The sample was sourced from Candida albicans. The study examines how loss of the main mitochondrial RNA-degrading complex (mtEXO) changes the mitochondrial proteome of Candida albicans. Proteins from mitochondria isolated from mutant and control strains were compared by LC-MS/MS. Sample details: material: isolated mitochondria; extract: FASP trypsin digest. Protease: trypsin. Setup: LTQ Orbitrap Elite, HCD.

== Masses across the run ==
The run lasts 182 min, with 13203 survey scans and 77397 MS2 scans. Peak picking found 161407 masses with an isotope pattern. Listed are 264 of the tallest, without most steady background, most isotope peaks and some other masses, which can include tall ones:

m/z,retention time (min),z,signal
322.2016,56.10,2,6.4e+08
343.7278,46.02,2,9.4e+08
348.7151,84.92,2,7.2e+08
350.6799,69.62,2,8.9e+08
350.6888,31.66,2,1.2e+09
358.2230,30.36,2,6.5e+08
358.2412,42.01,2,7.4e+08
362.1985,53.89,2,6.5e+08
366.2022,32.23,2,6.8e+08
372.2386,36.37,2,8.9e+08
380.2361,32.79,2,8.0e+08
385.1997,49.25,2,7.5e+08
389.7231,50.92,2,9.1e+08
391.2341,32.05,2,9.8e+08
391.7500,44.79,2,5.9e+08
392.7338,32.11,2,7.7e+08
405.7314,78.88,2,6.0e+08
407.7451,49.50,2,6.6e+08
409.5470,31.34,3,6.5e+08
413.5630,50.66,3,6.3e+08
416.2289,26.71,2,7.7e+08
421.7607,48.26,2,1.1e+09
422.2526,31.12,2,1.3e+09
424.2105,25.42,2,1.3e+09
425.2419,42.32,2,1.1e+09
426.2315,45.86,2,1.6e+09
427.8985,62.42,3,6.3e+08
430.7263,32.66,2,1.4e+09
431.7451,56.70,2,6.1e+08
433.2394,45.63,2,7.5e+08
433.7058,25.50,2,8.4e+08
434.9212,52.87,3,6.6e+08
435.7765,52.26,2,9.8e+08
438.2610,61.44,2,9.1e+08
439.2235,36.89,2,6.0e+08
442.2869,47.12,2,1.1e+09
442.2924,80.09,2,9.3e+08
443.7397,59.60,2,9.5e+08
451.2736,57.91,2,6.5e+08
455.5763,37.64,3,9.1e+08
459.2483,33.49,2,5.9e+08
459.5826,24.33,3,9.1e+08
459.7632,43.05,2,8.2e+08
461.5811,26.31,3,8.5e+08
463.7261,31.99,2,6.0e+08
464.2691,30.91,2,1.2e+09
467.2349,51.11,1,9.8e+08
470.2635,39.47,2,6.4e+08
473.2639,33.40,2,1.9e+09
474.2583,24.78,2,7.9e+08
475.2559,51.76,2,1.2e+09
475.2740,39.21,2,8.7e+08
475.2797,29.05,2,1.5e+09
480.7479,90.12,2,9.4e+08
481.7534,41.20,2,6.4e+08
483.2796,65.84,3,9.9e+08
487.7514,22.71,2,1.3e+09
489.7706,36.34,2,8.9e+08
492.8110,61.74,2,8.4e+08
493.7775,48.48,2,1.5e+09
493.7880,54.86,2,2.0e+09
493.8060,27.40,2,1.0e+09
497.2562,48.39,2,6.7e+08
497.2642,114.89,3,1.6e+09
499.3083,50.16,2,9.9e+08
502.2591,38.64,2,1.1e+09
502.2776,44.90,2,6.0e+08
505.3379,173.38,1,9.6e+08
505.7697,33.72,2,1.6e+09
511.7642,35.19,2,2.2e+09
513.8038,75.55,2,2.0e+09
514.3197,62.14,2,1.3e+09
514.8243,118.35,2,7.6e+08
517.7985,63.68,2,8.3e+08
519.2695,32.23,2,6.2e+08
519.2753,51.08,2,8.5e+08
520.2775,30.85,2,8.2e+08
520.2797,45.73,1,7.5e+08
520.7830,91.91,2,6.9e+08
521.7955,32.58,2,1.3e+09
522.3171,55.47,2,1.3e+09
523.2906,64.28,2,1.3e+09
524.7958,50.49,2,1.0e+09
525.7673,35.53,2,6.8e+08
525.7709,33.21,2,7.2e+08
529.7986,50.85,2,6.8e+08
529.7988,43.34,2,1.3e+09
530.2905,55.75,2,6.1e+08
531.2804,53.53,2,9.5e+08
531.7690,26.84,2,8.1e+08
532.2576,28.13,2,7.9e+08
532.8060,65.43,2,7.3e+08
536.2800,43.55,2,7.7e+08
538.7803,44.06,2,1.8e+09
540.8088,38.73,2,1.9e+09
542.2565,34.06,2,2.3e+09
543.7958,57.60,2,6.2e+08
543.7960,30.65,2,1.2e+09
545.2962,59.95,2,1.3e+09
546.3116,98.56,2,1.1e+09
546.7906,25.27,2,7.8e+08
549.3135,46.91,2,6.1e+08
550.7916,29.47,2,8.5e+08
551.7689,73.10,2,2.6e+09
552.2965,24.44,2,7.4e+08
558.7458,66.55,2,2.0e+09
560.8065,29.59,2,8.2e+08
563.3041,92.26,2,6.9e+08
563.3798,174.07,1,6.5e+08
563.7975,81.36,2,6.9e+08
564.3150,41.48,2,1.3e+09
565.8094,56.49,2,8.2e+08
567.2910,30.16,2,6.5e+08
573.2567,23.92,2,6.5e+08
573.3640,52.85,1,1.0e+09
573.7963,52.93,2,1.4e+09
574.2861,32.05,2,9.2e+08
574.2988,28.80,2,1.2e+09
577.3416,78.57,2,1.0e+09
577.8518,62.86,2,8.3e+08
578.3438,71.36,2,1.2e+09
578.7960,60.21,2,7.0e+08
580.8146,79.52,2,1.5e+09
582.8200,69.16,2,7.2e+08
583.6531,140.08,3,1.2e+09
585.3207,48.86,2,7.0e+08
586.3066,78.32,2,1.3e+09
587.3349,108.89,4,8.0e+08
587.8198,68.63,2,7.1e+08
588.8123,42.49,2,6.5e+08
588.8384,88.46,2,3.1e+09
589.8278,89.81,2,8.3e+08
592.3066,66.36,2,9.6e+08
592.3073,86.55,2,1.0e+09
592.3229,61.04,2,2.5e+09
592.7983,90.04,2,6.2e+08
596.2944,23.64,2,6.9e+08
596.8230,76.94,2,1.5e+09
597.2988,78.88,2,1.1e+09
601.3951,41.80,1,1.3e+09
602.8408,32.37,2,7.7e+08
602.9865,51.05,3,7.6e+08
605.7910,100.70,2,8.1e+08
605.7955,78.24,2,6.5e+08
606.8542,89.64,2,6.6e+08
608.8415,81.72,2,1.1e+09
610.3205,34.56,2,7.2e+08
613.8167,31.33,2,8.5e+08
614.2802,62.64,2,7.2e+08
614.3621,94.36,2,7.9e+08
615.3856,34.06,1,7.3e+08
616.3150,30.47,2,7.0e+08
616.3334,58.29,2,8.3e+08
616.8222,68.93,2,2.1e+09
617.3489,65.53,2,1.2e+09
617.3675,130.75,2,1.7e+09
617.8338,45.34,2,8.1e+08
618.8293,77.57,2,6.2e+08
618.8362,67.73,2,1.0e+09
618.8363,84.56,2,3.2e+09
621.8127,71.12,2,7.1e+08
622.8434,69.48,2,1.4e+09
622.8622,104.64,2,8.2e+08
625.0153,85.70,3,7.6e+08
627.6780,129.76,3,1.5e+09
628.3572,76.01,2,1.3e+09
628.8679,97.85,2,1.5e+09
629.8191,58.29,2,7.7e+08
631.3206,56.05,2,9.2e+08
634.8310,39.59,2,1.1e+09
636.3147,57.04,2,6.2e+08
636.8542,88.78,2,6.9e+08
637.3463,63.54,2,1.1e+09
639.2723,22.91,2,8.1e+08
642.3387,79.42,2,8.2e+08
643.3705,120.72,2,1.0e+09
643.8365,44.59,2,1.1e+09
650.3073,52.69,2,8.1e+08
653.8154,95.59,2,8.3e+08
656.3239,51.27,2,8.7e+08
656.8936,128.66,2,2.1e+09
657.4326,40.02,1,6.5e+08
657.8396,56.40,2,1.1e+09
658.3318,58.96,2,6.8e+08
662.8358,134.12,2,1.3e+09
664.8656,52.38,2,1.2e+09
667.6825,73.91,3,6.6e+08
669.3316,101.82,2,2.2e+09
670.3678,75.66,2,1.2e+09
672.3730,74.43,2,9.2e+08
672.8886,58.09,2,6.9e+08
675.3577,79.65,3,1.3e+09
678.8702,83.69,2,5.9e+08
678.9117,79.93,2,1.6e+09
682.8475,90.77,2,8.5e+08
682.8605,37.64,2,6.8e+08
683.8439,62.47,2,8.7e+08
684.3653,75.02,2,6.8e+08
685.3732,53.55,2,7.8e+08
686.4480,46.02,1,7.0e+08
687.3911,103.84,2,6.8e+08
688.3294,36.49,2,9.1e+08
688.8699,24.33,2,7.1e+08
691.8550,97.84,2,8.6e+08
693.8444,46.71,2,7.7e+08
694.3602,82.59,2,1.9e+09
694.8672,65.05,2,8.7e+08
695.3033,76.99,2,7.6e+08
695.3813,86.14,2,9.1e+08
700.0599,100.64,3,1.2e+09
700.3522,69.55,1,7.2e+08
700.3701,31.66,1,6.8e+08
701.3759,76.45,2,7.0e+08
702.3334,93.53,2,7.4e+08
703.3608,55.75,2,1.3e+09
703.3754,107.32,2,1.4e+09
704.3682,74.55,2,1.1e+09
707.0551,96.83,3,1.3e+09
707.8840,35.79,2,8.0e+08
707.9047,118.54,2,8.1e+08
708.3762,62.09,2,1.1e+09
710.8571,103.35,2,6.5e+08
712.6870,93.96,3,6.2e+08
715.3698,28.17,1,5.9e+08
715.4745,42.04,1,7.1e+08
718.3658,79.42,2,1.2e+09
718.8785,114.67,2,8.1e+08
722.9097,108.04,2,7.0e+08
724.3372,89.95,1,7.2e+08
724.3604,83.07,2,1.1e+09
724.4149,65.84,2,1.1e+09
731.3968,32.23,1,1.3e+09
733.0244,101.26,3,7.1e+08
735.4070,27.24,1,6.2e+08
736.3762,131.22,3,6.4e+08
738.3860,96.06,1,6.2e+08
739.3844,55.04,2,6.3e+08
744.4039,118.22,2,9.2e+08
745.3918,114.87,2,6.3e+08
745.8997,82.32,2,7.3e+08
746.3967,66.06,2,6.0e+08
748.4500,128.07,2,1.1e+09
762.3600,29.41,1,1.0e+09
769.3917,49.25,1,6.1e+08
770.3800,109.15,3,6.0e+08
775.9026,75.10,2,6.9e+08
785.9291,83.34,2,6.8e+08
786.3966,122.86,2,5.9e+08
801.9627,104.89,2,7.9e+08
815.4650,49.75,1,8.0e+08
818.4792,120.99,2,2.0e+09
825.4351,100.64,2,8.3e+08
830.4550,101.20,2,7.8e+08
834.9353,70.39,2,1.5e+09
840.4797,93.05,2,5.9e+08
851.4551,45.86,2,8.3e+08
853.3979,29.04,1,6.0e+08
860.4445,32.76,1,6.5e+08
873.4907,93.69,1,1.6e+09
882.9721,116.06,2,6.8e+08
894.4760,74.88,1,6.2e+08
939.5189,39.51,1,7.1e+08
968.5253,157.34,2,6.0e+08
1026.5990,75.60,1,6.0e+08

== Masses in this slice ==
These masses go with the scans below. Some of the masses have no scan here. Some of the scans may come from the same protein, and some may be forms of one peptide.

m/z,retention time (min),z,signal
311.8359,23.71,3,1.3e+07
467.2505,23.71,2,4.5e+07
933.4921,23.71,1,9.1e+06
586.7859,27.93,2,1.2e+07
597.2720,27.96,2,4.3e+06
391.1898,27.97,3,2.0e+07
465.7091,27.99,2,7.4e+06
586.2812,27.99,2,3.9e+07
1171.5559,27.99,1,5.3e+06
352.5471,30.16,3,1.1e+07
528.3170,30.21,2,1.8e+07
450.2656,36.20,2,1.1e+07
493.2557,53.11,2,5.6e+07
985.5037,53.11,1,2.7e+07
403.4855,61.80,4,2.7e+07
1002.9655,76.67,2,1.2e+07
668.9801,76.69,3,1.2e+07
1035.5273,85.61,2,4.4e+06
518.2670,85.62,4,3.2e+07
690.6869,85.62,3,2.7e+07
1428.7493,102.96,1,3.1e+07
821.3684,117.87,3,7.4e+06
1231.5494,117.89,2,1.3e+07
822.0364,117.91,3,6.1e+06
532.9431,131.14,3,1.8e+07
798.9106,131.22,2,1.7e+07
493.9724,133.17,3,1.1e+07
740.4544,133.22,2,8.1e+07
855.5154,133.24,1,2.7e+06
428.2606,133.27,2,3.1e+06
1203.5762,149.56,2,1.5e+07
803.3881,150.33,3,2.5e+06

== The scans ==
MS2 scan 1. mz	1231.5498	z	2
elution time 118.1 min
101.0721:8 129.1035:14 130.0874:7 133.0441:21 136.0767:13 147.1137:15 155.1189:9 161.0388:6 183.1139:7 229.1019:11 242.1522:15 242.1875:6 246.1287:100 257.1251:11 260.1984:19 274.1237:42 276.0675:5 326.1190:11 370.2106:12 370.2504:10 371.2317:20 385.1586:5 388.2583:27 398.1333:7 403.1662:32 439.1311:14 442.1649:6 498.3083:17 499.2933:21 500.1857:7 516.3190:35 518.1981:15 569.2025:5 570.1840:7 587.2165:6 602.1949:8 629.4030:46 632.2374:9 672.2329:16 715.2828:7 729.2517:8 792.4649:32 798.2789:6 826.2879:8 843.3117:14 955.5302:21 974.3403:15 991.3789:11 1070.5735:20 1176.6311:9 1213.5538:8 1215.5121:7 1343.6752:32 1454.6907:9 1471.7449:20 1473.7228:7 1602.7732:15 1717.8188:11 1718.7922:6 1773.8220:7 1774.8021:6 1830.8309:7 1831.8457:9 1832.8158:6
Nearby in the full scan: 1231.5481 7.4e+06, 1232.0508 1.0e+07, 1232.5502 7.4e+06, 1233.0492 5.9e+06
Peptide call: C[Carbamidomethyl]LEDNGGNMQIC[Carbamidomethyl]DYYLQQLK
Reliability: 0.99
Not ruled out: nothing close
Interpreted peaks: 101.0721 -> Imm-Q, 129.1035 -> y1-H2O+, 130.0874 -> y1-NH3+, 133.0441 -> a1+, 136.0767 -> Imm-Y, 147.1137 -> y1+, 242.1522 -> int. QI, 242.1875 -> y2-H2O+, 246.1287 -> a2+, 257.1251 -> int. QQ, 260.1984 -> y2+, 274.1237 -> b2+, 276.0675 -> int. C[Carbamidomethyl]D, 370.2106 -> int. LQQ, 371.2317 -> y3-NH3+, 385.1586 -> b3-H2O+, 388.2583 -> y3+, 403.1662 -> b3+, 439.1311 -> int. C[Carbamidomethyl]DY, 442.1649 -> int. DYY, 498.3083 -> y4-H2O+, 499.2933 -> y4-NH3+, 500.1857 -> b4-H2O+, 516.3190 -> y4+, 518.1981 -> b4+, 602.1949 -> int. C[Carbamidomethyl]DYY, 629.4030 -> y5+, 632.2374 -> b5+, 672.2329 -> b6-NH3+, 729.2517 -> b7-NH3+, 792.4649 -> y6+, 955.5302 -> y7+, 974.3403 -> b9-NH3+, 1213.5538 -> y9-NH3+, 1343.6752 -> y10+, 1471.7449 -> y11+, 1602.7732 -> y12+, 1773.8220 -> y14+

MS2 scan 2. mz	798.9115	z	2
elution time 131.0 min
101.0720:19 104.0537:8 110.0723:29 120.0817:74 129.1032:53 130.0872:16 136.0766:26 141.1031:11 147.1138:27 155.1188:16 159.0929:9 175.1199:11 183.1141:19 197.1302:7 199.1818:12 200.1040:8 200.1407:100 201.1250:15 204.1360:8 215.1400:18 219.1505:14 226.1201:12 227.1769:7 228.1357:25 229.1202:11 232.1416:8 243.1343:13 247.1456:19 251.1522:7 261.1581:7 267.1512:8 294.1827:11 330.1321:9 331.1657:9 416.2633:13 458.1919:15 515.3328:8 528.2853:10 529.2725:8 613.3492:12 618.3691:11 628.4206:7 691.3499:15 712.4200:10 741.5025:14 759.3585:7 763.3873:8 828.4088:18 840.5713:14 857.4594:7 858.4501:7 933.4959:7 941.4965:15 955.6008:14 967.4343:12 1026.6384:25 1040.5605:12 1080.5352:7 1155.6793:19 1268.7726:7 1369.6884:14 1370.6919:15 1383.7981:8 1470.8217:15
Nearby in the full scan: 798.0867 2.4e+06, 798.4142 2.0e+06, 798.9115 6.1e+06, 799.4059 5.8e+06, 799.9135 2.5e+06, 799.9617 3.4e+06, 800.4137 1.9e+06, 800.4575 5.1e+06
Peptide call: NIDDVVLHYSFFK
Reliability: 0.99
Not ruled out: nothing close
Interpreted peaks: 110.0723 -> Imm-H, 120.0817 -> Imm-F, 129.1032 -> y1-H2O+, 130.0872 -> y1-NH3+, 136.0766 -> Imm-Y, 147.1138 -> y1+, 200.1407 -> a2+, 201.1250 -> int. ID-CO, 228.1357 -> b2+, 229.1202 -> int. ID, 251.1522 -> int. LH, 294.1827 -> y2+, 330.1321 -> int. DDV, 458.1919 -> b4+, 528.2853 -> y4+, 691.3499 -> y5+, 828.4088 -> y6+, 941.4965 -> y7+, 1040.5605 -> y8+, 1369.6884 -> y11+, 1370.6919 -> y11+ M+1

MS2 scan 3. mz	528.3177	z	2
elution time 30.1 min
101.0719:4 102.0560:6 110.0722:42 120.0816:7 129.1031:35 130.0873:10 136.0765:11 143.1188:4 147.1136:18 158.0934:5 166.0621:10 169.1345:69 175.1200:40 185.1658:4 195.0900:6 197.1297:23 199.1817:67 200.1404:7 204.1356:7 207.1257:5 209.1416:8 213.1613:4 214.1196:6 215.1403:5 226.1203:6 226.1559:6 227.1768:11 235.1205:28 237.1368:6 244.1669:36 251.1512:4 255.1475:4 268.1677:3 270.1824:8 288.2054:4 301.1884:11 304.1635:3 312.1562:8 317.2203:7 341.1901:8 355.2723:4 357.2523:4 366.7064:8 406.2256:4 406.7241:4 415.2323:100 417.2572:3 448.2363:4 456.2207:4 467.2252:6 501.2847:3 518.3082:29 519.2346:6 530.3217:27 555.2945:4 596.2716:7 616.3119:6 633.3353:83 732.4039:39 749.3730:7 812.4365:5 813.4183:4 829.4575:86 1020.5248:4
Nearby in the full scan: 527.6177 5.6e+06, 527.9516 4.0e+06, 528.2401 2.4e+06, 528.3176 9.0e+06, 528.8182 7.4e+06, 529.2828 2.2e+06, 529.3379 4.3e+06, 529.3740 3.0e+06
Peptide call: LIPVDTNKR
Reliability: 0.99
Not ruled out: nothing close
Interpreted peaks: 158.0934 -> y1-NH3+, 169.1345 -> int. PV-CO, 175.1200 -> y1+, 197.1297 -> int. PV, 199.1817 -> a2+, 227.1768 -> b2+, 312.1562 -> int. PVD, 366.7064 -> y6++, 406.2256 -> y7-H2O++, 406.7241 -> y7-H2O++ M+1, 415.2323 -> y7++, 417.2572 -> y3+, 501.2847 -> y4-NH3+, 518.3082 -> y4+, 616.3119 -> y5-NH3+, 633.3353 -> y5+, 732.4039 -> y6+, 812.4365 -> y7-NH3+, 829.4575 -> y7+

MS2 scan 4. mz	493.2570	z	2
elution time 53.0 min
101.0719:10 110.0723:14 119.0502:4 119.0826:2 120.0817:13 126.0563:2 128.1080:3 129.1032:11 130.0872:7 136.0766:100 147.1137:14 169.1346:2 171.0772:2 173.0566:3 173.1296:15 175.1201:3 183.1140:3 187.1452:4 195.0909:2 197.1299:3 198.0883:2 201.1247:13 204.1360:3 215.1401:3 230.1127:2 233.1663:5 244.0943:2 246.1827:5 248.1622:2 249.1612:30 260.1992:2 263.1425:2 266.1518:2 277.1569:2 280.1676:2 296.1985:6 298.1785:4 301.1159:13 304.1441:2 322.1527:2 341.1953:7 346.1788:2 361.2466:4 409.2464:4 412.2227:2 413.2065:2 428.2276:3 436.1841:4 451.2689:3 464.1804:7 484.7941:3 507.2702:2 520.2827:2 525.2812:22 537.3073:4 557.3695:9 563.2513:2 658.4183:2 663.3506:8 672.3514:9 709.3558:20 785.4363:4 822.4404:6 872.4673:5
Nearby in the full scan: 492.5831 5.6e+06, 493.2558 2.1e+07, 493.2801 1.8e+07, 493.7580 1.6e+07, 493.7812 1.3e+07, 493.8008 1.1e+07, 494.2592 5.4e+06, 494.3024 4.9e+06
Peptide call: YLGDQYVK
Reliability: 0.99
Not ruled out: nothing close
Interpreted peaks: 101.0719 -> Imm-Q, 129.1032 -> y1-H2O+, 130.0872 -> y1-NH3+, 136.0766 -> Imm-Y, 147.1137 -> y1+, 173.0566 -> int. GD, 244.0943 -> int. DQ, 246.1827 -> y2+, 249.1612 -> a2+, 263.1425 -> int. YV, 277.1569 -> b2+, 301.1159 -> int. GDQ, 346.1788 -> y6-H2O++, 409.2464 -> y3+, 464.1804 -> int. GDQY, 520.2827 -> y4-NH3+, 537.3073 -> y4+, 709.3558 -> y6+, 822.4404 -> y7+
Another precursor seems to contribute: LSLFPSHGK [z=2] - 201.1247 -> b2+, 204.1360 -> y2+, 341.1953 -> y3+, 428.2276 -> y4+, 525.2812 -> y5+, 672.3514 -> y6+, 785.4363 -> y7+, 872.4673 -> y8+

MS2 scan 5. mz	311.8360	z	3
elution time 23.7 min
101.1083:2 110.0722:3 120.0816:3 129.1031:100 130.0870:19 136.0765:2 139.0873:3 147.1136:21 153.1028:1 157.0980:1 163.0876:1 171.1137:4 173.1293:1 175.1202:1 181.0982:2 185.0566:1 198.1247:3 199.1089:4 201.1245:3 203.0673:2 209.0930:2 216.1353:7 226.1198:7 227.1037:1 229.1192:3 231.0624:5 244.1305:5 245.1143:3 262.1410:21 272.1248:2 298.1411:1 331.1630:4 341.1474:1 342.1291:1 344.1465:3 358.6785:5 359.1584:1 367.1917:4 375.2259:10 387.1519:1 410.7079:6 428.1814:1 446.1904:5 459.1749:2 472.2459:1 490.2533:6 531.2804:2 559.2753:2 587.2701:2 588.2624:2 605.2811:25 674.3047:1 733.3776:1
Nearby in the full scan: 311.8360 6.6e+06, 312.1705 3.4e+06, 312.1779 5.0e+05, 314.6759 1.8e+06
Peptide call: LSKDDLDK
Reliability: 0.99
Not ruled out: nothing close
Interpreted peaks: 101.1083 -> Imm-K, 129.1031 -> y1-H2O+, 130.0870 -> y1-NH3+, 147.1136 -> y1+, 173.1293 -> a2+, 198.1247 -> int. SK-H2O, 201.1245 -> b2+, 203.0673 -> int. DD-CO, 216.1353 -> int. SK, 229.1192 -> int. DL, 231.0624 -> int. DD, 244.1305 -> y2-H2O+, 245.1143 -> y2-NH3+, 262.1410 -> y2+, 331.1630 -> int. SKD, 344.1465 -> int. DDL, 358.6785 -> y6-NH3++, 359.1584 -> int. KDD, 367.1917 -> y6++, 375.2259 -> y3+, 410.7079 -> y7++, 446.1904 -> int. SKDD, 459.1749 -> int. DDLD, 472.2459 -> y4-H2O+, 490.2533 -> y4+, 531.2804 -> a5+, 559.2753 -> b5+, 587.2701 -> y5-H2O+, 605.2811 -> y5+, 733.3776 -> y6+

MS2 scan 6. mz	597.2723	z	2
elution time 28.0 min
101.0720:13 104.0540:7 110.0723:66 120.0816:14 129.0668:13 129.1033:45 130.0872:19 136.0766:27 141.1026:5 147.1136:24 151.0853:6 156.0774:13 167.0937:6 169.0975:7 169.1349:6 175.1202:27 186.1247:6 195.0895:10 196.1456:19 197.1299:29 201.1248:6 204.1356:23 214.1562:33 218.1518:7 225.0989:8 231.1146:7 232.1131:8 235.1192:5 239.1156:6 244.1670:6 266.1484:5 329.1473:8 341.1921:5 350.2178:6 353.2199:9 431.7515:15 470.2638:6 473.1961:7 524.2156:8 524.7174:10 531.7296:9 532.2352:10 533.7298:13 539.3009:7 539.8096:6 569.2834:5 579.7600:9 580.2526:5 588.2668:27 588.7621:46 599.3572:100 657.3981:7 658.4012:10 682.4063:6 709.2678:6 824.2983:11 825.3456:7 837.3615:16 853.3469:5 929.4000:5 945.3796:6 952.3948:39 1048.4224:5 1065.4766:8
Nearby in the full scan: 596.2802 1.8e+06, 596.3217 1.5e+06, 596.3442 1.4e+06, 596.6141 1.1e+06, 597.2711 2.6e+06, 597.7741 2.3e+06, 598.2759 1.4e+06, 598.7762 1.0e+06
Peptide call: QIDGGSWSHGK and a sodium ion in place of a proton (+21.982 Da), position not fixed by the fragments
Reliability: 0.90
Not ruled out: nothing close
Interpreted peaks: 101.0720 -> a1+, 110.0723 -> Imm-H, 129.1033 -> y1-H2O+, 130.0872 -> y1-NH3+, 147.1136 -> y1+, 186.1247 -> y2-H2O+, 204.1356 -> y2+, 214.1562 -> a2+, 341.1921 -> y3+, 524.2156 -> b10++, 588.2668 -> precursor-H2O++, 588.7621 -> precursor-NH3++, 853.3469 -> b8+, 952.3948 -> y9+, 1065.4766 -> y10+

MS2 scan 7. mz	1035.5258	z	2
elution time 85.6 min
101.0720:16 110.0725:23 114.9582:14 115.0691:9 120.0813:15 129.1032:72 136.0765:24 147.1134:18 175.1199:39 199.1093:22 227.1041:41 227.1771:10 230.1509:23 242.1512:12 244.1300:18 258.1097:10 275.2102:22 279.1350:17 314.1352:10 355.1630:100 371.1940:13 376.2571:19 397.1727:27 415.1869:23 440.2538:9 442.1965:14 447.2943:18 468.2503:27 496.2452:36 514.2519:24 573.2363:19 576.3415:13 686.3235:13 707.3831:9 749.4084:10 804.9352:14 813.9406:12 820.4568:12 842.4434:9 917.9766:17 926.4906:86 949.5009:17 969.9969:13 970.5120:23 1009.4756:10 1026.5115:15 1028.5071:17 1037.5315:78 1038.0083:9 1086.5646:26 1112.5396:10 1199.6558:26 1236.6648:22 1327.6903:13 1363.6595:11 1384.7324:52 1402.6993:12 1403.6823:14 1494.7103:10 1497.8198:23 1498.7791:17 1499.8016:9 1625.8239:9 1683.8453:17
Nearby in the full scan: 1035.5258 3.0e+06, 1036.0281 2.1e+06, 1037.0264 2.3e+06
Peptide call: MSPEQIGQLHELMEATKK
Reliability: 0.99
Not ruled out: nothing close
Interpreted peaks: 101.0720 -> Imm-Q, 110.0725 -> Imm-H, 129.1032 -> y1-H2O+, 147.1134 -> y1+, 275.2102 -> y2+, 314.1352 -> int. SPE, 355.1630 -> int. PEQ, 371.1940 -> int. EQI, 376.2571 -> y3+, 442.1965 -> int. SPEQ, 447.2943 -> y4+, 468.2503 -> int. PEQI, 573.2363 -> b5+, 576.3415 -> y5+, 686.3235 -> b6+, 707.3831 -> y6+, 749.4084 -> y13++, 804.9352 -> y14-NH3++, 820.4568 -> y7+, 917.9766 -> y16-NH3++, 926.4906 -> y16++, 949.5009 -> y8+, 969.9969 -> y17++, 1026.5115 -> precursor-H2O++, 1086.5646 -> y9+, 1199.6558 -> y10+, 1327.6903 -> y11+, 1363.6595 -> b12+, 1384.7324 -> y12+, 1494.7103 -> b13+, 1497.8198 -> y13+

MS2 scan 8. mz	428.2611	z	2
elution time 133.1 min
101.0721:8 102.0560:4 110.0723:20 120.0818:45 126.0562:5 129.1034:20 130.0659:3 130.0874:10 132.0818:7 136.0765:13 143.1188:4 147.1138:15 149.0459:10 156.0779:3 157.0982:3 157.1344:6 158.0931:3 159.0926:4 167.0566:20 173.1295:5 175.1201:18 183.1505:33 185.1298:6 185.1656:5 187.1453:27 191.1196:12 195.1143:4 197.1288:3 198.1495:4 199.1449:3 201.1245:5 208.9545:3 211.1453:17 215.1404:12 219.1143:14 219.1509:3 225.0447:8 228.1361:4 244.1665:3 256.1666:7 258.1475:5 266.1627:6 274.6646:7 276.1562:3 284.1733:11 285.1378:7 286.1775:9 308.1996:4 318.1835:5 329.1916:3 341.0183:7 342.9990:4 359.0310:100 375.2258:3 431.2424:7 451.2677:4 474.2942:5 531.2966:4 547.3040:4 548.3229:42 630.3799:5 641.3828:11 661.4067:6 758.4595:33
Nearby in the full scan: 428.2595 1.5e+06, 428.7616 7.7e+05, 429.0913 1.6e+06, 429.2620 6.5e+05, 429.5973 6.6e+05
Peptide call: PPLPLYR
Reliability: 0.98
Not ruled out: nothing close
Interpreted peaks: 136.0765 -> Imm-Y, 158.0931 -> y1-NH3+, 175.1201 -> y1+, 195.1143 -> b2+, 274.6646 -> y4++, 308.1996 -> b3+, 451.2677 -> y3+, 531.2966 -> y4-NH3+, 548.3229 -> y4+, 661.4067 -> y5+, 758.4595 -> y6+

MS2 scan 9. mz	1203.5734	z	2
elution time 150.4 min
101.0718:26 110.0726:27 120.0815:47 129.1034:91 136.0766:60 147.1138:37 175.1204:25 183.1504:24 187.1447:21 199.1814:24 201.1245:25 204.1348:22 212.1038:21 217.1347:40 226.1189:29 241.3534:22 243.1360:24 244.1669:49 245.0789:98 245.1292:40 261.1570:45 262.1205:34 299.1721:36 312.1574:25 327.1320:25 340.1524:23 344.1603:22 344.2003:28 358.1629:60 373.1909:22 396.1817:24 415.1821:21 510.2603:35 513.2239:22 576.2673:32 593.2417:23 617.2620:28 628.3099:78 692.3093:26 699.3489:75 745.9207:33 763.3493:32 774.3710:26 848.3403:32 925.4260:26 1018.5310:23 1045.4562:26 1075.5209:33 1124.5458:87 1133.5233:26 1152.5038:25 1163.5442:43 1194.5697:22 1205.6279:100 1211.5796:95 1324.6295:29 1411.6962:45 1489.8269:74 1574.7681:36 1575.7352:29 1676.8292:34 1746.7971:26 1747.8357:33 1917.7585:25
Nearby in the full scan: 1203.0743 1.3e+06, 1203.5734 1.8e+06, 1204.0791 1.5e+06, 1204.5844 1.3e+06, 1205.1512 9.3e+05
Peptide call: EDIIGMATYSISPDNVAGYFNK as its M+1 isotope
Reliability: 0.99
Not ruled out: nothing close
Interpreted peaks: 120.0815 -> Imm-F, 129.1034 -> y1-H2O+, 136.0766 -> Imm-Y, 147.1138 -> y1+, 245.0789 -> b2+, 261.1570 -> y2+, 327.1320 -> int. PDN, 340.1524 -> b3-H2O+, 358.1629 -> b3+, 373.1909 -> int. IGMA, 510.2603 -> b5-H2O+, 628.3099 -> y5+, 699.3489 -> y6+, 1124.5458 -> y10+, 1194.5697 -> b11+, 1211.5796 -> y11+, 1411.6962 -> y13+, 1574.7681 -> y14+

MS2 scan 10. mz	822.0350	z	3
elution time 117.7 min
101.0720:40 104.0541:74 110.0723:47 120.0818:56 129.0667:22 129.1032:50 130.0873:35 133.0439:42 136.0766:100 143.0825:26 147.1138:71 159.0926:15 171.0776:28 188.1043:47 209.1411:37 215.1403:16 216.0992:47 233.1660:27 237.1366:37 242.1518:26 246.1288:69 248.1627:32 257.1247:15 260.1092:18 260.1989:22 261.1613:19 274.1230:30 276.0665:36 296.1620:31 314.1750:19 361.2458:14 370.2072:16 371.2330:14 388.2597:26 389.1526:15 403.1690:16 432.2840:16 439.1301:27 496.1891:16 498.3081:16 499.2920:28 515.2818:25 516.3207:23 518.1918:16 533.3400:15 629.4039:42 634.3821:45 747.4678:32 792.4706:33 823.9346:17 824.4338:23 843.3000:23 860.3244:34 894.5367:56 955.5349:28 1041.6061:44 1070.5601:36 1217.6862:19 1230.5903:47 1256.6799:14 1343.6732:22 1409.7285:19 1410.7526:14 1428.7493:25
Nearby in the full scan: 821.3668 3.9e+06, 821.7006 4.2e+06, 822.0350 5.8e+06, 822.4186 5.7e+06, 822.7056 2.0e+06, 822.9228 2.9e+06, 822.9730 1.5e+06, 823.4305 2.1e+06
Peptide call: C[Carbamidomethyl]LEDNGGNMQIC[Carbamidomethyl]DYYLQQLK as its M+2 isotope
Reliability: 0.95
Not ruled out: nothing close
Interpreted peaks: 101.0720 -> Imm-Q, 104.0541 -> Imm-M, 129.1032 -> y1-H2O+, 130.0873 -> y1-NH3+, 133.0439 -> a1+, 136.0766 -> Imm-Y, 147.1138 -> y1+, 242.1518 -> int. QI, 246.1288 -> a2+, 257.1247 -> int. QQ, 260.1092 -> int. MQ, 260.1989 -> y2+, 274.1230 -> b2+, 276.0665 -> int. C[Carbamidomethyl]D, 371.2330 -> y3-NH3+, 388.2597 -> y3+, 389.1526 -> int. IC[Carbamidomethyl]D, 403.1690 -> b3+, 439.1301 -> int. C[Carbamidomethyl]DY, 498.3081 -> y4-H2O+, 499.2920 -> y4-NH3+, 516.3207 -> y4+, 518.1918 -> b4+, 629.4039 -> y5+, 792.4706 -> y6+, 843.3000 -> b8-NH3+, 860.3244 -> b8+, 955.5349 -> y7+, 1070.5601 -> y8+, 1230.5903 -> y9+, 1343.6732 -> y10+

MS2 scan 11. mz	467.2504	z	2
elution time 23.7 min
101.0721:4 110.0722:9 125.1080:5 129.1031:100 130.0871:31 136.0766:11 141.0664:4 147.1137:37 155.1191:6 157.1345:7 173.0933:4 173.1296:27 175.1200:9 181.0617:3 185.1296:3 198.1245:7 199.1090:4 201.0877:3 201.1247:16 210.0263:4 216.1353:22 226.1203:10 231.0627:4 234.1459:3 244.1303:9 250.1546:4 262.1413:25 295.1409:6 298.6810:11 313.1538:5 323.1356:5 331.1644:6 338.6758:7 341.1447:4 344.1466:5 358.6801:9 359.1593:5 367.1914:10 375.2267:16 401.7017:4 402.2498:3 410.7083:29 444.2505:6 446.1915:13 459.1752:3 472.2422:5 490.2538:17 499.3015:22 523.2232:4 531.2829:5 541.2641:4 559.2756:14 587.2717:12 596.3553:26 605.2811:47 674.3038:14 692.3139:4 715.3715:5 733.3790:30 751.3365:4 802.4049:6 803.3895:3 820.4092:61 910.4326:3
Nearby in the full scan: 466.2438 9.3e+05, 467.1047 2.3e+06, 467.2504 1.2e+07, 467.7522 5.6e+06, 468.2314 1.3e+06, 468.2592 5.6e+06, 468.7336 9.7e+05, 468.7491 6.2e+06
The same neutral mass as scan 5, in a different charge state and at about the same time. Shared peaks include scan 5's y1+, y2+, y3+, y4+, y5+, y6+, y6++ and y7++.
Peptide call: LSKDDLDK
Reliability: 0.99
Not ruled out: nothing close
Interpreted peaks: 129.1031 -> y1-H2O+, 130.0871 -> y1-NH3+, 147.1137 -> y1+, 173.1296 -> a2+, 198.1245 -> int. SK-H2O, 201.1247 -> b2+, 216.1353 -> int. SK, 231.0627 -> int. DD, 244.1303 -> y2-H2O+, 262.1413 -> y2+, 313.1538 -> int. SKD-H2O, 331.1644 -> int. SKD, 344.1466 -> int. DDL, 358.6801 -> y6-NH3++, 359.1593 -> int. KDD, 367.1914 -> y6++, 375.2267 -> y3+, 401.7017 -> y7-H2O++, 410.7083 -> y7++, 444.2505 -> b4+, 446.1915 -> int. SKDD, 459.1752 -> int. DDLD, 472.2422 -> y4-H2O+, 490.2538 -> y4+, 531.2829 -> a5+, 541.2641 -> b5-H2O+, 559.2756 -> b5+, 587.2717 -> y5-H2O+, 605.2811 -> y5+, 715.3715 -> y6-H2O+, 733.3790 -> y6+, 802.4049 -> y7-H2O+, 803.3895 -> y7-NH3+, 820.4092 -> y7+

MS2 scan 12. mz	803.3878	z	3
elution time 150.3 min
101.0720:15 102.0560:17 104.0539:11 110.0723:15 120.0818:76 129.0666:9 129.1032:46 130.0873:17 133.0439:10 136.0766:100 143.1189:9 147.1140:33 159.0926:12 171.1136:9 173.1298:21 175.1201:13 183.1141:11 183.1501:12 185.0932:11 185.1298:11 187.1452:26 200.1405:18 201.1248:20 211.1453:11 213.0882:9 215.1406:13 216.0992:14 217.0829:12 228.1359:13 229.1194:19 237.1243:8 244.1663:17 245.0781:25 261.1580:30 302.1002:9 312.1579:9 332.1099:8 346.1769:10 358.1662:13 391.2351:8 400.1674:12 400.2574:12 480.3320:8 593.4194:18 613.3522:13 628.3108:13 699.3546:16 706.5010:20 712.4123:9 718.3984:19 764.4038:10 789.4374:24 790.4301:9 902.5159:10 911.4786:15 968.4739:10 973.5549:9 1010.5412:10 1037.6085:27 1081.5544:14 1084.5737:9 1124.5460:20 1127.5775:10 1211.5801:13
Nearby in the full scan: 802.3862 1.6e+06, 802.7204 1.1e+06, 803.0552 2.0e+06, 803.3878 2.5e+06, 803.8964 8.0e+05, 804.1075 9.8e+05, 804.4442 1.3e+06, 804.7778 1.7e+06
Peptide call: EDIIGMATYSISPDNVAGYFNK as its M+3 isotope
Reliability: 0.90
Not ruled out: nothing close
Interpreted peaks: 102.0560 -> a1+, 104.0539 -> Imm-M, 120.0818 -> Imm-F, 129.1032 -> y1-H2O+, 130.0873 -> y1-NH3+, 136.0766 -> Imm-Y, 147.1140 -> y1+, 217.0829 -> a2+, 228.1359 -> int. VAG, 245.0781 -> b2+, 261.1580 -> y2+, 358.1662 -> b3+, 628.3108 -> y5+, 699.3546 -> y6+, 1124.5460 -> y10+, 1211.5801 -> y11+

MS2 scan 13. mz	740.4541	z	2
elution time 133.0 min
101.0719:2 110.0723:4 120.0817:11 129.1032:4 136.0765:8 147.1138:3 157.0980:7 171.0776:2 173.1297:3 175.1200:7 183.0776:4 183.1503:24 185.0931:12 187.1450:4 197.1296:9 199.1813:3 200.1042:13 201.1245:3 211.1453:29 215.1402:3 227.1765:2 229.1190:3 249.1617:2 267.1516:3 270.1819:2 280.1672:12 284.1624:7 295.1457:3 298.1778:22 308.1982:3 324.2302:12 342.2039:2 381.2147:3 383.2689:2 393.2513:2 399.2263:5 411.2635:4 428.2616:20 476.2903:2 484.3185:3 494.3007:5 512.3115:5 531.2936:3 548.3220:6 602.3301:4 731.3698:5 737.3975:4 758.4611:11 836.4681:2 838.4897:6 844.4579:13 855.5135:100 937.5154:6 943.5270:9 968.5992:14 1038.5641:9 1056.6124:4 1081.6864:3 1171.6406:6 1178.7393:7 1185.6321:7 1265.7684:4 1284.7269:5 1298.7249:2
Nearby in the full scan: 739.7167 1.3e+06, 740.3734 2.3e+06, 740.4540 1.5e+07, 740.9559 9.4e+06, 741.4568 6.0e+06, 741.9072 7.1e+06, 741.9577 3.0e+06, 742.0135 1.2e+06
Relative to scan 8, the neutral mass is about 624.39 Da heavier. Shared peaks include that scan's y1+, y4+ and y6+.
Peptide call: ITSPILPPLPLYR
Reliability: 0.99
Not ruled out: nothing close
Interpreted peaks: 136.0765 -> Imm-Y, 157.0980 -> int. SP-CO, 175.1200 -> y1+, 183.1503 -> int. PI-CO, 185.0931 -> int. SP, 187.1450 -> a2+, 197.1296 -> b2-H2O+, 199.1813 -> int. IL-CO, 211.1453 -> int. PI, 215.1402 -> b2+, 227.1765 -> int. IL, 280.1672 -> int. SPI-H2O, 284.1624 -> b3-H2O+, 298.1778 -> int. SPI, 308.1982 -> int. LPP, 324.2302 -> int. PIL, 381.2147 -> b4-H2O+, 399.2263 -> b4+, 411.2635 -> int. SPIL, 428.2616 -> y7++, 476.2903 -> y8-NH3++, 484.3185 -> a5+, 494.3007 -> b5-H2O+, 512.3115 -> b5+, 531.2936 -> y4-NH3+, 548.3220 -> y4+, 758.4611 -> y6+, 838.4897 -> y7-NH3+, 855.5135 -> y7+, 968.5992 -> y8+, 1081.6864 -> y9+, 1178.7393 -> y10+, 1265.7684 -> y11+

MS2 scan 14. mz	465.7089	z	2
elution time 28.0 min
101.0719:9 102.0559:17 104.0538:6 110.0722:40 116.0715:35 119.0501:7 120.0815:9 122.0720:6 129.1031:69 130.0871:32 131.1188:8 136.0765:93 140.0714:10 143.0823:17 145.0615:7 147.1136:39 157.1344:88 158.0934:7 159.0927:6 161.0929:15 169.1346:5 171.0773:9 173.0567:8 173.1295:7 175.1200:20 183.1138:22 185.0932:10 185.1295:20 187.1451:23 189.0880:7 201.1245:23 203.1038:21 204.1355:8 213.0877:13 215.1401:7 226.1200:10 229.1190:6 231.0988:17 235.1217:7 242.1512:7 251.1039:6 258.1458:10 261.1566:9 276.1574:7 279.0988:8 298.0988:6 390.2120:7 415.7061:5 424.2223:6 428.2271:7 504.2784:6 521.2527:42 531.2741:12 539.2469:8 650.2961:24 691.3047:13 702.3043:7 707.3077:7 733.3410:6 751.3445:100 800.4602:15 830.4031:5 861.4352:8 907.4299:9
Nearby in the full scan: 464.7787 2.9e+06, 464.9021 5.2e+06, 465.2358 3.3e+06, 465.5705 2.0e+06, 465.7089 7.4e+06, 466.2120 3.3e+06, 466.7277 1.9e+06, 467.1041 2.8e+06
Peptide call: DGGSWSHGK
Reliability: 0.55
Not ruled out: nothing close
Interpreted peaks: 110.0722 -> Imm-H, 129.1031 -> y1-H2O+, 130.0871 -> y1-NH3+, 145.0615 -> a2+, 147.1136 -> y1+, 159.0927 -> Imm-W, 173.0567 -> b2+, 204.1355 -> y2+, 428.2271 -> y4+

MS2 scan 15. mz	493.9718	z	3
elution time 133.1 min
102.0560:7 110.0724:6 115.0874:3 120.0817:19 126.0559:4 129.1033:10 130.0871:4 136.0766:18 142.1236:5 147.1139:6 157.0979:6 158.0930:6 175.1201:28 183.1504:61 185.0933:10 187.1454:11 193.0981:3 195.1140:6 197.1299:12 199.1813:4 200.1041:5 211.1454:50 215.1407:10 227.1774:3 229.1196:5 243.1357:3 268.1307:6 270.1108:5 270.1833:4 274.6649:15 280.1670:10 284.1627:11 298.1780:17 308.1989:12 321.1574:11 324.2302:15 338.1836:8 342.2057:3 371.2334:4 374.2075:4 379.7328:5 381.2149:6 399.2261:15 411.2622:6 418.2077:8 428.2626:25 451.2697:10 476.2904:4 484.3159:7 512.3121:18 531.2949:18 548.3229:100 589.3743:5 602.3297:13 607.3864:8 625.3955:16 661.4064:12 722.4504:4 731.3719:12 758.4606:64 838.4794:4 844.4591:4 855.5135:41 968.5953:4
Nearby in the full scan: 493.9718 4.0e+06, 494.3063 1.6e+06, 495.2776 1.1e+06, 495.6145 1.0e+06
The same neutral mass as scan 13, in a different charge state and at about the same time. Shared peaks include scan 13's b4+, b5+, y1+, y4+, y6+, y7+, y7++ and y8+.
Peptide call: ITSPILPPLPLYR
Reliability: 0.99
Not ruled out: nothing close
Interpreted peaks: 136.0766 -> Imm-Y, 157.0979 -> int. SP-CO, 158.0930 -> y1-NH3+, 175.1201 -> y1+, 183.1504 -> int. PI-CO, 185.0933 -> int. SP, 187.1454 -> a2+, 195.1140 -> int. PP, 197.1299 -> b2-H2O+, 199.1813 -> int. IL-CO, 211.1454 -> int. PI, 215.1407 -> b2+, 227.1774 -> int. IL, 274.6649 -> y4++, 280.1670 -> int. SPI-H2O, 284.1627 -> b3-H2O+, 298.1780 -> int. SPI, 308.1989 -> int. LPP, 321.1574 -> y2-NH3+, 324.2302 -> int. PIL, 338.1836 -> y2+, 371.2334 -> a4+, 374.2075 -> int. PLY, 379.7328 -> y6++, 381.2149 -> b4-H2O+, 399.2261 -> b4+, 411.2622 -> int. SPIL, 428.2626 -> y7++, 451.2697 -> y3+, 476.2904 -> y8-NH3++, 484.3159 -> a5+, 512.3121 -> b5+, 531.2949 -> y4-NH3+, 548.3229 -> y4+, 607.3864 -> b6-H2O+, 625.3955 -> b6+, 661.4064 -> y5+, 722.4504 -> b7+, 758.4606 -> y6+, 838.4794 -> y7-NH3+, 855.5135 -> y7+, 968.5953 -> y8+

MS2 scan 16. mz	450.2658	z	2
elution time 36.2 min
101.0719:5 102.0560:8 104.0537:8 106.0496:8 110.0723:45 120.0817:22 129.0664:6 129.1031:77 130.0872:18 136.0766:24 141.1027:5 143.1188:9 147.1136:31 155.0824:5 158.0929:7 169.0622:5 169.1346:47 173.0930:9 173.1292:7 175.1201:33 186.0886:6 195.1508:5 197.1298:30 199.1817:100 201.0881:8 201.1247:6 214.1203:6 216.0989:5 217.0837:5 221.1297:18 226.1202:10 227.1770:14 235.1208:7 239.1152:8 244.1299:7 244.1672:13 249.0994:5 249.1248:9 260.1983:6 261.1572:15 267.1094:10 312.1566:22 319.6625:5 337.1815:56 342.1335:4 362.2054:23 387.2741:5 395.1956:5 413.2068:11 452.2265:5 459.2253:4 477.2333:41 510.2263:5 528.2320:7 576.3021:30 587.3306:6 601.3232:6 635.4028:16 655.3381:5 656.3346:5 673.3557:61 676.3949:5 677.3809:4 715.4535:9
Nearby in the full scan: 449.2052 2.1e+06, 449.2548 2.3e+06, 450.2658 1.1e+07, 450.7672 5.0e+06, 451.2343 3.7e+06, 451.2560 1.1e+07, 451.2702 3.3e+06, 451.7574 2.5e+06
Against scan 3, the neutral mass is about 156.10 Da lighter. The peaks in common include scan 3's b2+. Shifted by that mass: that scan's y3+ to 261.1572 (y2+ here), y4+ to 362.2054 (y3+ here), y5+ to 477.2333 (y4+ here), y6+ to 576.3021 (y5+ here), y7+ to 673.3557 (y6+ here).
Peptide call: LIPVDTNK
Reliability: 0.99
Not ruled out: nothing close
Interpreted peaks: 129.1031 -> y1-H2O+, 130.0872 -> y1-NH3+, 147.1136 -> y1+, 169.1346 -> int. PV-CO, 197.1298 -> int. PV, 199.1817 -> a2+, 216.0989 -> int. TN, 217.0837 -> int. DT, 227.1770 -> b2+, 244.1299 -> y2-NH3+, 261.1572 -> y2+, 312.1566 -> int. PVD, 337.1815 -> y6++, 362.2054 -> y3+, 413.2068 -> int. PVDT, 459.2253 -> y4-H2O+, 477.2333 -> y4+, 576.3021 -> y5+, 655.3381 -> y6-H2O+, 656.3346 -> y6-NH3+, 673.3557 -> y6+

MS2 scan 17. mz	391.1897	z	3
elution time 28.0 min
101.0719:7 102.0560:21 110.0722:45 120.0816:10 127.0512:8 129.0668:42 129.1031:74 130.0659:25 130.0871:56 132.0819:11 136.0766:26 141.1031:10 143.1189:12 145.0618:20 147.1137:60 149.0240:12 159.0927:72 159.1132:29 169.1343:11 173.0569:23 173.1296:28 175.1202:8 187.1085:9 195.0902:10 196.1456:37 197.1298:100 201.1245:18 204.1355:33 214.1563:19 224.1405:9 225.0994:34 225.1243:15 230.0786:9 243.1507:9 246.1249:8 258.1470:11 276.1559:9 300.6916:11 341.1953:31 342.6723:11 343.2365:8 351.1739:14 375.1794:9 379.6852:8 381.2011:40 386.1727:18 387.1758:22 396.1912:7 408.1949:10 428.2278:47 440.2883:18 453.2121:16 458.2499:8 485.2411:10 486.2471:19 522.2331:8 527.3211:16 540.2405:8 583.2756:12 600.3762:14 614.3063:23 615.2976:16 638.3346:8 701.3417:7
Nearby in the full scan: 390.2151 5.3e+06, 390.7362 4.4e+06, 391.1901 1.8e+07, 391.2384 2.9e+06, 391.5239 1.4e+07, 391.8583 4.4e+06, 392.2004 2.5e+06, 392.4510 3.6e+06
Against scan 6, this peptide measures about 21.98 Da lighter. The peaks in common include that scan's y1+, y2+ and y3+.
Peptide call: QIDGGSWSHGK
Reliability: 0.99
Not ruled out: nothing close
Interpreted peaks: 101.0719 -> a1+, 110.0722 -> Imm-H, 129.1031 -> y1-H2O+, 130.0871 -> y1-NH3+, 147.1137 -> y1+, 159.0927 -> Imm-W, 187.1085 -> y2-NH3+, 204.1355 -> y2+, 214.1563 -> a2+, 224.1405 -> b2-H2O+, 225.1243 -> b2-NH3+, 230.0786 -> int. DGG, 341.1953 -> y3+, 351.1739 -> y6++, 379.6852 -> y7++, 396.1912 -> b4-H2O+, 408.1949 -> y8++, 428.2278 -> y4+, 453.2121 -> b5-H2O+, 540.2405 -> b6-H2O+, 614.3063 -> y5+, 701.3417 -> y6+

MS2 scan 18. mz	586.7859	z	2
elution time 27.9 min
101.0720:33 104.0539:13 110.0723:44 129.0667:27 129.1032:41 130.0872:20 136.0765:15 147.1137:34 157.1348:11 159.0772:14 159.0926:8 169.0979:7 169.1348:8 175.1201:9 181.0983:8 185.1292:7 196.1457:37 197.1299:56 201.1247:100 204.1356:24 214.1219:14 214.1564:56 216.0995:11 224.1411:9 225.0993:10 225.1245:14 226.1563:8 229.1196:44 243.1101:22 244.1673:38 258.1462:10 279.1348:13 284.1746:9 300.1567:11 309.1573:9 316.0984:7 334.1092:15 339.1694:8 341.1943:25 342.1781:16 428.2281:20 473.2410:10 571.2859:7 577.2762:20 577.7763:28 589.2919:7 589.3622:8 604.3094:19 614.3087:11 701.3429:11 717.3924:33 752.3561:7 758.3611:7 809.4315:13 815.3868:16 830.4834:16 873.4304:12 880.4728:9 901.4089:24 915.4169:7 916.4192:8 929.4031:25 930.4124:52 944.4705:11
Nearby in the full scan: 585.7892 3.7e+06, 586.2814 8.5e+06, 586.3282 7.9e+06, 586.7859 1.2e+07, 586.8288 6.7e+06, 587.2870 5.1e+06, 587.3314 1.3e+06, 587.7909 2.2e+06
Peptide call: QIDGGSWSHGK as its M+1 isotope
Reliability: 0.99
Not ruled out: nothing close
Interpreted peaks: 101.0720 -> a1+, 110.0723 -> Imm-H, 129.1032 -> y1-H2O+, 130.0872 -> y1-NH3+, 147.1137 -> y1+, 159.0926 -> Imm-W, 204.1356 -> y2+, 214.1564 -> a2+, 224.1411 -> b2-H2O+, 225.1245 -> b2-NH3+, 339.1694 -> b3-H2O+, 341.1943 -> y3+, 428.2281 -> y4+, 577.2762 -> precursor-H2O++, 577.7763 -> precursor-H2O++ M+1, 614.3087 -> y5+, 701.3429 -> y6+, 758.3611 -> y7+, 815.3868 -> y8+, 930.4124 -> y9+

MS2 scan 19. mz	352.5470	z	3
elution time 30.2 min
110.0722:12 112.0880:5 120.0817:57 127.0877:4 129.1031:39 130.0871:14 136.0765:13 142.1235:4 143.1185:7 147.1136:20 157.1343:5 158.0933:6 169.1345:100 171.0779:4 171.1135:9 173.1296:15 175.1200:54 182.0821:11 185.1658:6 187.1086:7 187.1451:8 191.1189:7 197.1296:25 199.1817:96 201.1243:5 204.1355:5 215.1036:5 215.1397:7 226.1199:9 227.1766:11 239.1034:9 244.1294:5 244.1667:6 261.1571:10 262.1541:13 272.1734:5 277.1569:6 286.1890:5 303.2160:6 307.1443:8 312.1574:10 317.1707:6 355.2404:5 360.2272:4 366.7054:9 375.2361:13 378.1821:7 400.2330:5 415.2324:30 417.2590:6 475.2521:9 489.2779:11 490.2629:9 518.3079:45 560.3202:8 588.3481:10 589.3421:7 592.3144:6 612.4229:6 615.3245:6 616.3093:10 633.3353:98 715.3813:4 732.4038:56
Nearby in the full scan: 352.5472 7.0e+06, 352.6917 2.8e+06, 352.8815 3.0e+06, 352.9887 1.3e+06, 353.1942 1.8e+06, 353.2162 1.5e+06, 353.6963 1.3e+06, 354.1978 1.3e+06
The same neutral mass as scan 3, in a different charge state and at about the same time. Recurring here: that scan's b2+, y1+, y3+, y4+, y5+, y6+, y6++ and y7++.
Peptide call: LIPVDTNKR
Reliability: 0.99
Not ruled out: nothing close
Interpreted peaks: 112.0880 -> Imm-R-NH3, 158.0933 -> y1-NH3+, 169.1345 -> int. PV-CO, 175.1200 -> y1+, 187.1086 -> int. VD-CO, 197.1296 -> int. PV, 199.1817 -> a2+, 215.1036 -> int. VD, 227.1766 -> b2+, 277.1569 -> y7+++, 286.1890 -> y2-NH3+, 303.2160 -> y2+, 312.1574 -> int. PVD, 317.1707 -> y5++, 366.7054 -> y6++, 400.2330 -> y3-NH3+, 415.2324 -> y7++, 417.2590 -> y3+, 518.3079 -> y4+, 615.3245 -> y5-H2O+, 616.3093 -> y5-NH3+, 633.3353 -> y5+, 715.3813 -> y6-NH3+, 732.4038 -> y6+

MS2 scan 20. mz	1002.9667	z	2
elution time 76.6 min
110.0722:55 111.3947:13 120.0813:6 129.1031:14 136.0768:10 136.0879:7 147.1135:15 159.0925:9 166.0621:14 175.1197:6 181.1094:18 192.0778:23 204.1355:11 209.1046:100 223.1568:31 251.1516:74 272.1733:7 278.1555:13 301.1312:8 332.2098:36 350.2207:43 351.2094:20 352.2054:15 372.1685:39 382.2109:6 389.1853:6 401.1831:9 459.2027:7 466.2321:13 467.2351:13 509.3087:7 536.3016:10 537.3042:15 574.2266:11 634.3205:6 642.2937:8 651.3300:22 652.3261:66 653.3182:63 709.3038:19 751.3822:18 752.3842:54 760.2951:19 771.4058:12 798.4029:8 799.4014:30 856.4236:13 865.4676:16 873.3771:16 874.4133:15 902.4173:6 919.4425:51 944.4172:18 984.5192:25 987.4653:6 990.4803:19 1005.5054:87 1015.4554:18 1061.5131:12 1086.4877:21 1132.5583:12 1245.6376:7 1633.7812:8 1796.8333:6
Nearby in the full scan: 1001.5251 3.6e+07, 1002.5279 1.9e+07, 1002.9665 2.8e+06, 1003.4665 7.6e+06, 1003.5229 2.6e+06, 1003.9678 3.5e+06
Peptide call: AHYSDGELAAAPIGNMEMK
Reliability: 0.99
Not ruled out: nothing close
Interpreted peaks: 110.0722 -> Imm-H, 129.1031 -> y1-H2O+, 136.0768 -> Imm-Y, 147.1135 -> y1+, 181.1094 -> a2+, 209.1046 -> b2+, 278.1555 -> y2+, 372.1685 -> b3+, 382.2109 -> int. PIGN, 389.1853 -> y3-H2O+, 459.2027 -> b4+, 574.2266 -> b5+, 642.2937 -> int. PIGNME, 709.3038 -> y6+, 760.2951 -> b7+, 873.3771 -> b8+, 902.4173 -> y8-NH3+, 919.4425 -> y8+, 944.4172 -> b9+, 987.4653 -> a10+, 990.4803 -> y9+, 1015.4554 -> b10+, 1061.5131 -> y10+, 1086.4877 -> b11+, 1132.5583 -> y11+, 1245.6376 -> y12+, 1633.7812 -> y16+, 1796.8333 -> y17+

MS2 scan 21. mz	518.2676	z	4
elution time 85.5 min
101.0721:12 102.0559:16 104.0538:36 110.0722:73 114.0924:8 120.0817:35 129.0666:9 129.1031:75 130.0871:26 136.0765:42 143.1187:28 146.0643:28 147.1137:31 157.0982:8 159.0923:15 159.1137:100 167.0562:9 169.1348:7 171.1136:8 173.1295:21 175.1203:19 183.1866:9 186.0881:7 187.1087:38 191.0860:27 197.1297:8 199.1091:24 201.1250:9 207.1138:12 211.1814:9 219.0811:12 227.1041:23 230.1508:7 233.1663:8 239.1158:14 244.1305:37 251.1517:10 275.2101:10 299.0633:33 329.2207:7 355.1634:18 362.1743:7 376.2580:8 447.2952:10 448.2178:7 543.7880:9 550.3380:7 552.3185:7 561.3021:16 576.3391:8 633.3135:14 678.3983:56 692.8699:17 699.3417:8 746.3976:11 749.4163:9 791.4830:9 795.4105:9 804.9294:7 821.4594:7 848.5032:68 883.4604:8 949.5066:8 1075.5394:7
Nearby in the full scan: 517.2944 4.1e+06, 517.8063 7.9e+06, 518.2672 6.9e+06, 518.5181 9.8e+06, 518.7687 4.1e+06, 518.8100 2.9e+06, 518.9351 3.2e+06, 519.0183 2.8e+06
Same neutral mass as scan 7, at another charge and at about the same time. The peaks in common include scan 7's y1+, y2+, y3+, y4+, y5+, y8+ and y13++.
Peptide call: MSPEQIGQLHELMEATKK
Reliability: 0.99
Not ruled out: nothing close
Interpreted peaks: 101.0721 -> Imm-Q, 102.0559 -> Imm-E, 104.0538 -> Imm-M, 110.0722 -> Imm-H, 129.1031 -> y1-H2O+, 130.0871 -> y1-NH3+, 147.1137 -> y1+, 191.0860 -> a2+, 219.0811 -> b2+, 275.2101 -> y2+, 355.1634 -> int. PEQ, 376.2580 -> y3+, 447.2952 -> y4+, 543.7880 -> y9++, 576.3391 -> y5+, 692.8699 -> y12++, 749.4163 -> y13++, 804.9294 -> y14-NH3++, 949.5066 -> y8+

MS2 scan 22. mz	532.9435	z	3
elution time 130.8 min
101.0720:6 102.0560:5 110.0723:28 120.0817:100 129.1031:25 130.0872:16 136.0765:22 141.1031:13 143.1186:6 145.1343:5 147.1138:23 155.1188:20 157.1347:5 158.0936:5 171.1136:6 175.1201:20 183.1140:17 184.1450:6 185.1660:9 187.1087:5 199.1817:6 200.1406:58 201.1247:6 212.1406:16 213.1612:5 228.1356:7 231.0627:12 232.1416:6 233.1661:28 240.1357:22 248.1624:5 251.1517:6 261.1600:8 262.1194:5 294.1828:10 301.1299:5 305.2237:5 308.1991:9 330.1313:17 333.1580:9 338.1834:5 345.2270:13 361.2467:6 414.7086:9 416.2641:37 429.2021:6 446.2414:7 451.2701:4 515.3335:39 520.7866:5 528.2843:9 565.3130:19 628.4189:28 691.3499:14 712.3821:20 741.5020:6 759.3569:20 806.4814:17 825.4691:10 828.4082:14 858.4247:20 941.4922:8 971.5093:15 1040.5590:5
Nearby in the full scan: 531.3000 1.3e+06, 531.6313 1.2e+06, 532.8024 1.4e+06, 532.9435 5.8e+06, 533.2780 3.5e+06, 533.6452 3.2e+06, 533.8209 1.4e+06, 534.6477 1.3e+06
Same neutral mass as scan 2, at another charge and at about the same time. The peaks in common include that scan's b2+, y1+, y2+, y4+, y5+, y6+, y7+ and y8+.
Peptide call: NIDDVVLHYSFFK
Reliability: 0.99
Not ruled out: nothing close
Interpreted peaks: 110.0723 -> Imm-H, 120.0817 -> Imm-F, 129.1031 -> y1-H2O+, 130.0872 -> y1-NH3+, 136.0765 -> Imm-Y, 147.1138 -> y1+, 200.1406 -> a2+, 228.1356 -> b2+, 294.1828 -> y2+, 330.1313 -> int. DDV, 414.7086 -> y6++, 429.2021 -> int. DDVV, 520.7866 -> y8++, 528.2843 -> y4+, 691.3499 -> y5+, 828.4082 -> y6+, 941.4922 -> y7+, 1040.5590 -> y8+

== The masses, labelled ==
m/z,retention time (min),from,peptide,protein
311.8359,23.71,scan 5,LSKDDLDK,SDH7
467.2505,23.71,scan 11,LSKDDLDK,SDH7
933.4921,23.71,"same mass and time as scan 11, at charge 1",LSKDDLDK,SDH7
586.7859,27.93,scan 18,QIDGGSWSHGK as its M+1 isotope,SDH7
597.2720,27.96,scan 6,QIDGGSWSHGK with a sodium ion in place of a proton (+21.982 Da) (unlocalised),SDH7
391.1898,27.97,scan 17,QIDGGSWSHGK,SDH7
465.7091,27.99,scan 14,DGGSWSHGK (uncertain),"SDH7, if the peptide is right"
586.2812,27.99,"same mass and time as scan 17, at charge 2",QIDGGSWSHGK,SDH7
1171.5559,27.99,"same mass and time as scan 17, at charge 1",QIDGGSWSHGK,SDH7
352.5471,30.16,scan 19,LIPVDTNKR,COX11
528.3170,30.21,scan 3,LIPVDTNKR,COX11
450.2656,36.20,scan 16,LIPVDTNK,COX11
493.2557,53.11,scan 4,YLGDQYVK,SDH7
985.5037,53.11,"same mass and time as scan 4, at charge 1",YLGDQYVK,SDH7
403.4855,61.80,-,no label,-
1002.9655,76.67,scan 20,AHYSDGELAAAPIGNMEMK,COX11
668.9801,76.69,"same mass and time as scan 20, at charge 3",AHYSDGELAAAPIGNMEMK,COX11
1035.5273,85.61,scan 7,MSPEQIGQLHELMEATKK,SDH7
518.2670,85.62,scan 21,MSPEQIGQLHELMEATKK,SDH7
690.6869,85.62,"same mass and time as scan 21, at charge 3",MSPEQIGQLHELMEATKK,SDH7
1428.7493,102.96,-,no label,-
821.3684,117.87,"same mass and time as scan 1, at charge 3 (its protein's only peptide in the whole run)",C[Carbamidomethyl]LEDNGGNMQIC[Carbamidomethyl]DYYLQQLK,Mic17p (Q59WV9) (rests on one peptide)
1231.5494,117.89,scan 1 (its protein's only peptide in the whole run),C[Carbamidomethyl]LEDNGGNMQIC[Carbamidomethyl]DYYLQQLK,Mic17p (Q59WV9) (rests on one peptide)
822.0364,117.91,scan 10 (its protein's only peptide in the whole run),C[Carbamidomethyl]LEDNGGNMQIC[Carbamidomethyl]DYYLQQLK as its M+2 isotope,Mic17p (Q59WV9) (rests on one peptide)
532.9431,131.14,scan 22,NIDDVVLHYSFFK,COX11
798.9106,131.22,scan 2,NIDDVVLHYSFFK,COX11
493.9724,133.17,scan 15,ITSPILPPLPLYR,SDH7
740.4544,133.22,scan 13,ITSPILPPLPLYR,SDH7
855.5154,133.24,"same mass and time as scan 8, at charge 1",PPLPLYR,SDH7
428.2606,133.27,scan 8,PPLPLYR,SDH7
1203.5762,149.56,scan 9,EDIIGMATYSISPDNVAGYFNK as its M+1 isotope,COX11
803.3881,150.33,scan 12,EDIIGMATYSISPDNVAGYFNK as its M+3 isotope,COX11

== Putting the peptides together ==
- Scans 2, 3, 9, 12, 16, 19, 20 and 22: 5 peptides of Cox11p (COX11, Q59PA0). These scans cover residues 127-135, 179-200 and 237-268 of its 273 residues.
- Scans 4, 5, 6, 7, 8, 11, 13, 15, 17, 18 and 21: 6 peptides of Succinate dehydrogenase assembly factor 3, mitochondrial (SDH7, Q59L89). These scans cover residues 17-29, 45-52 and 80-116 of its 122 residues. Scan 14 may belong here too.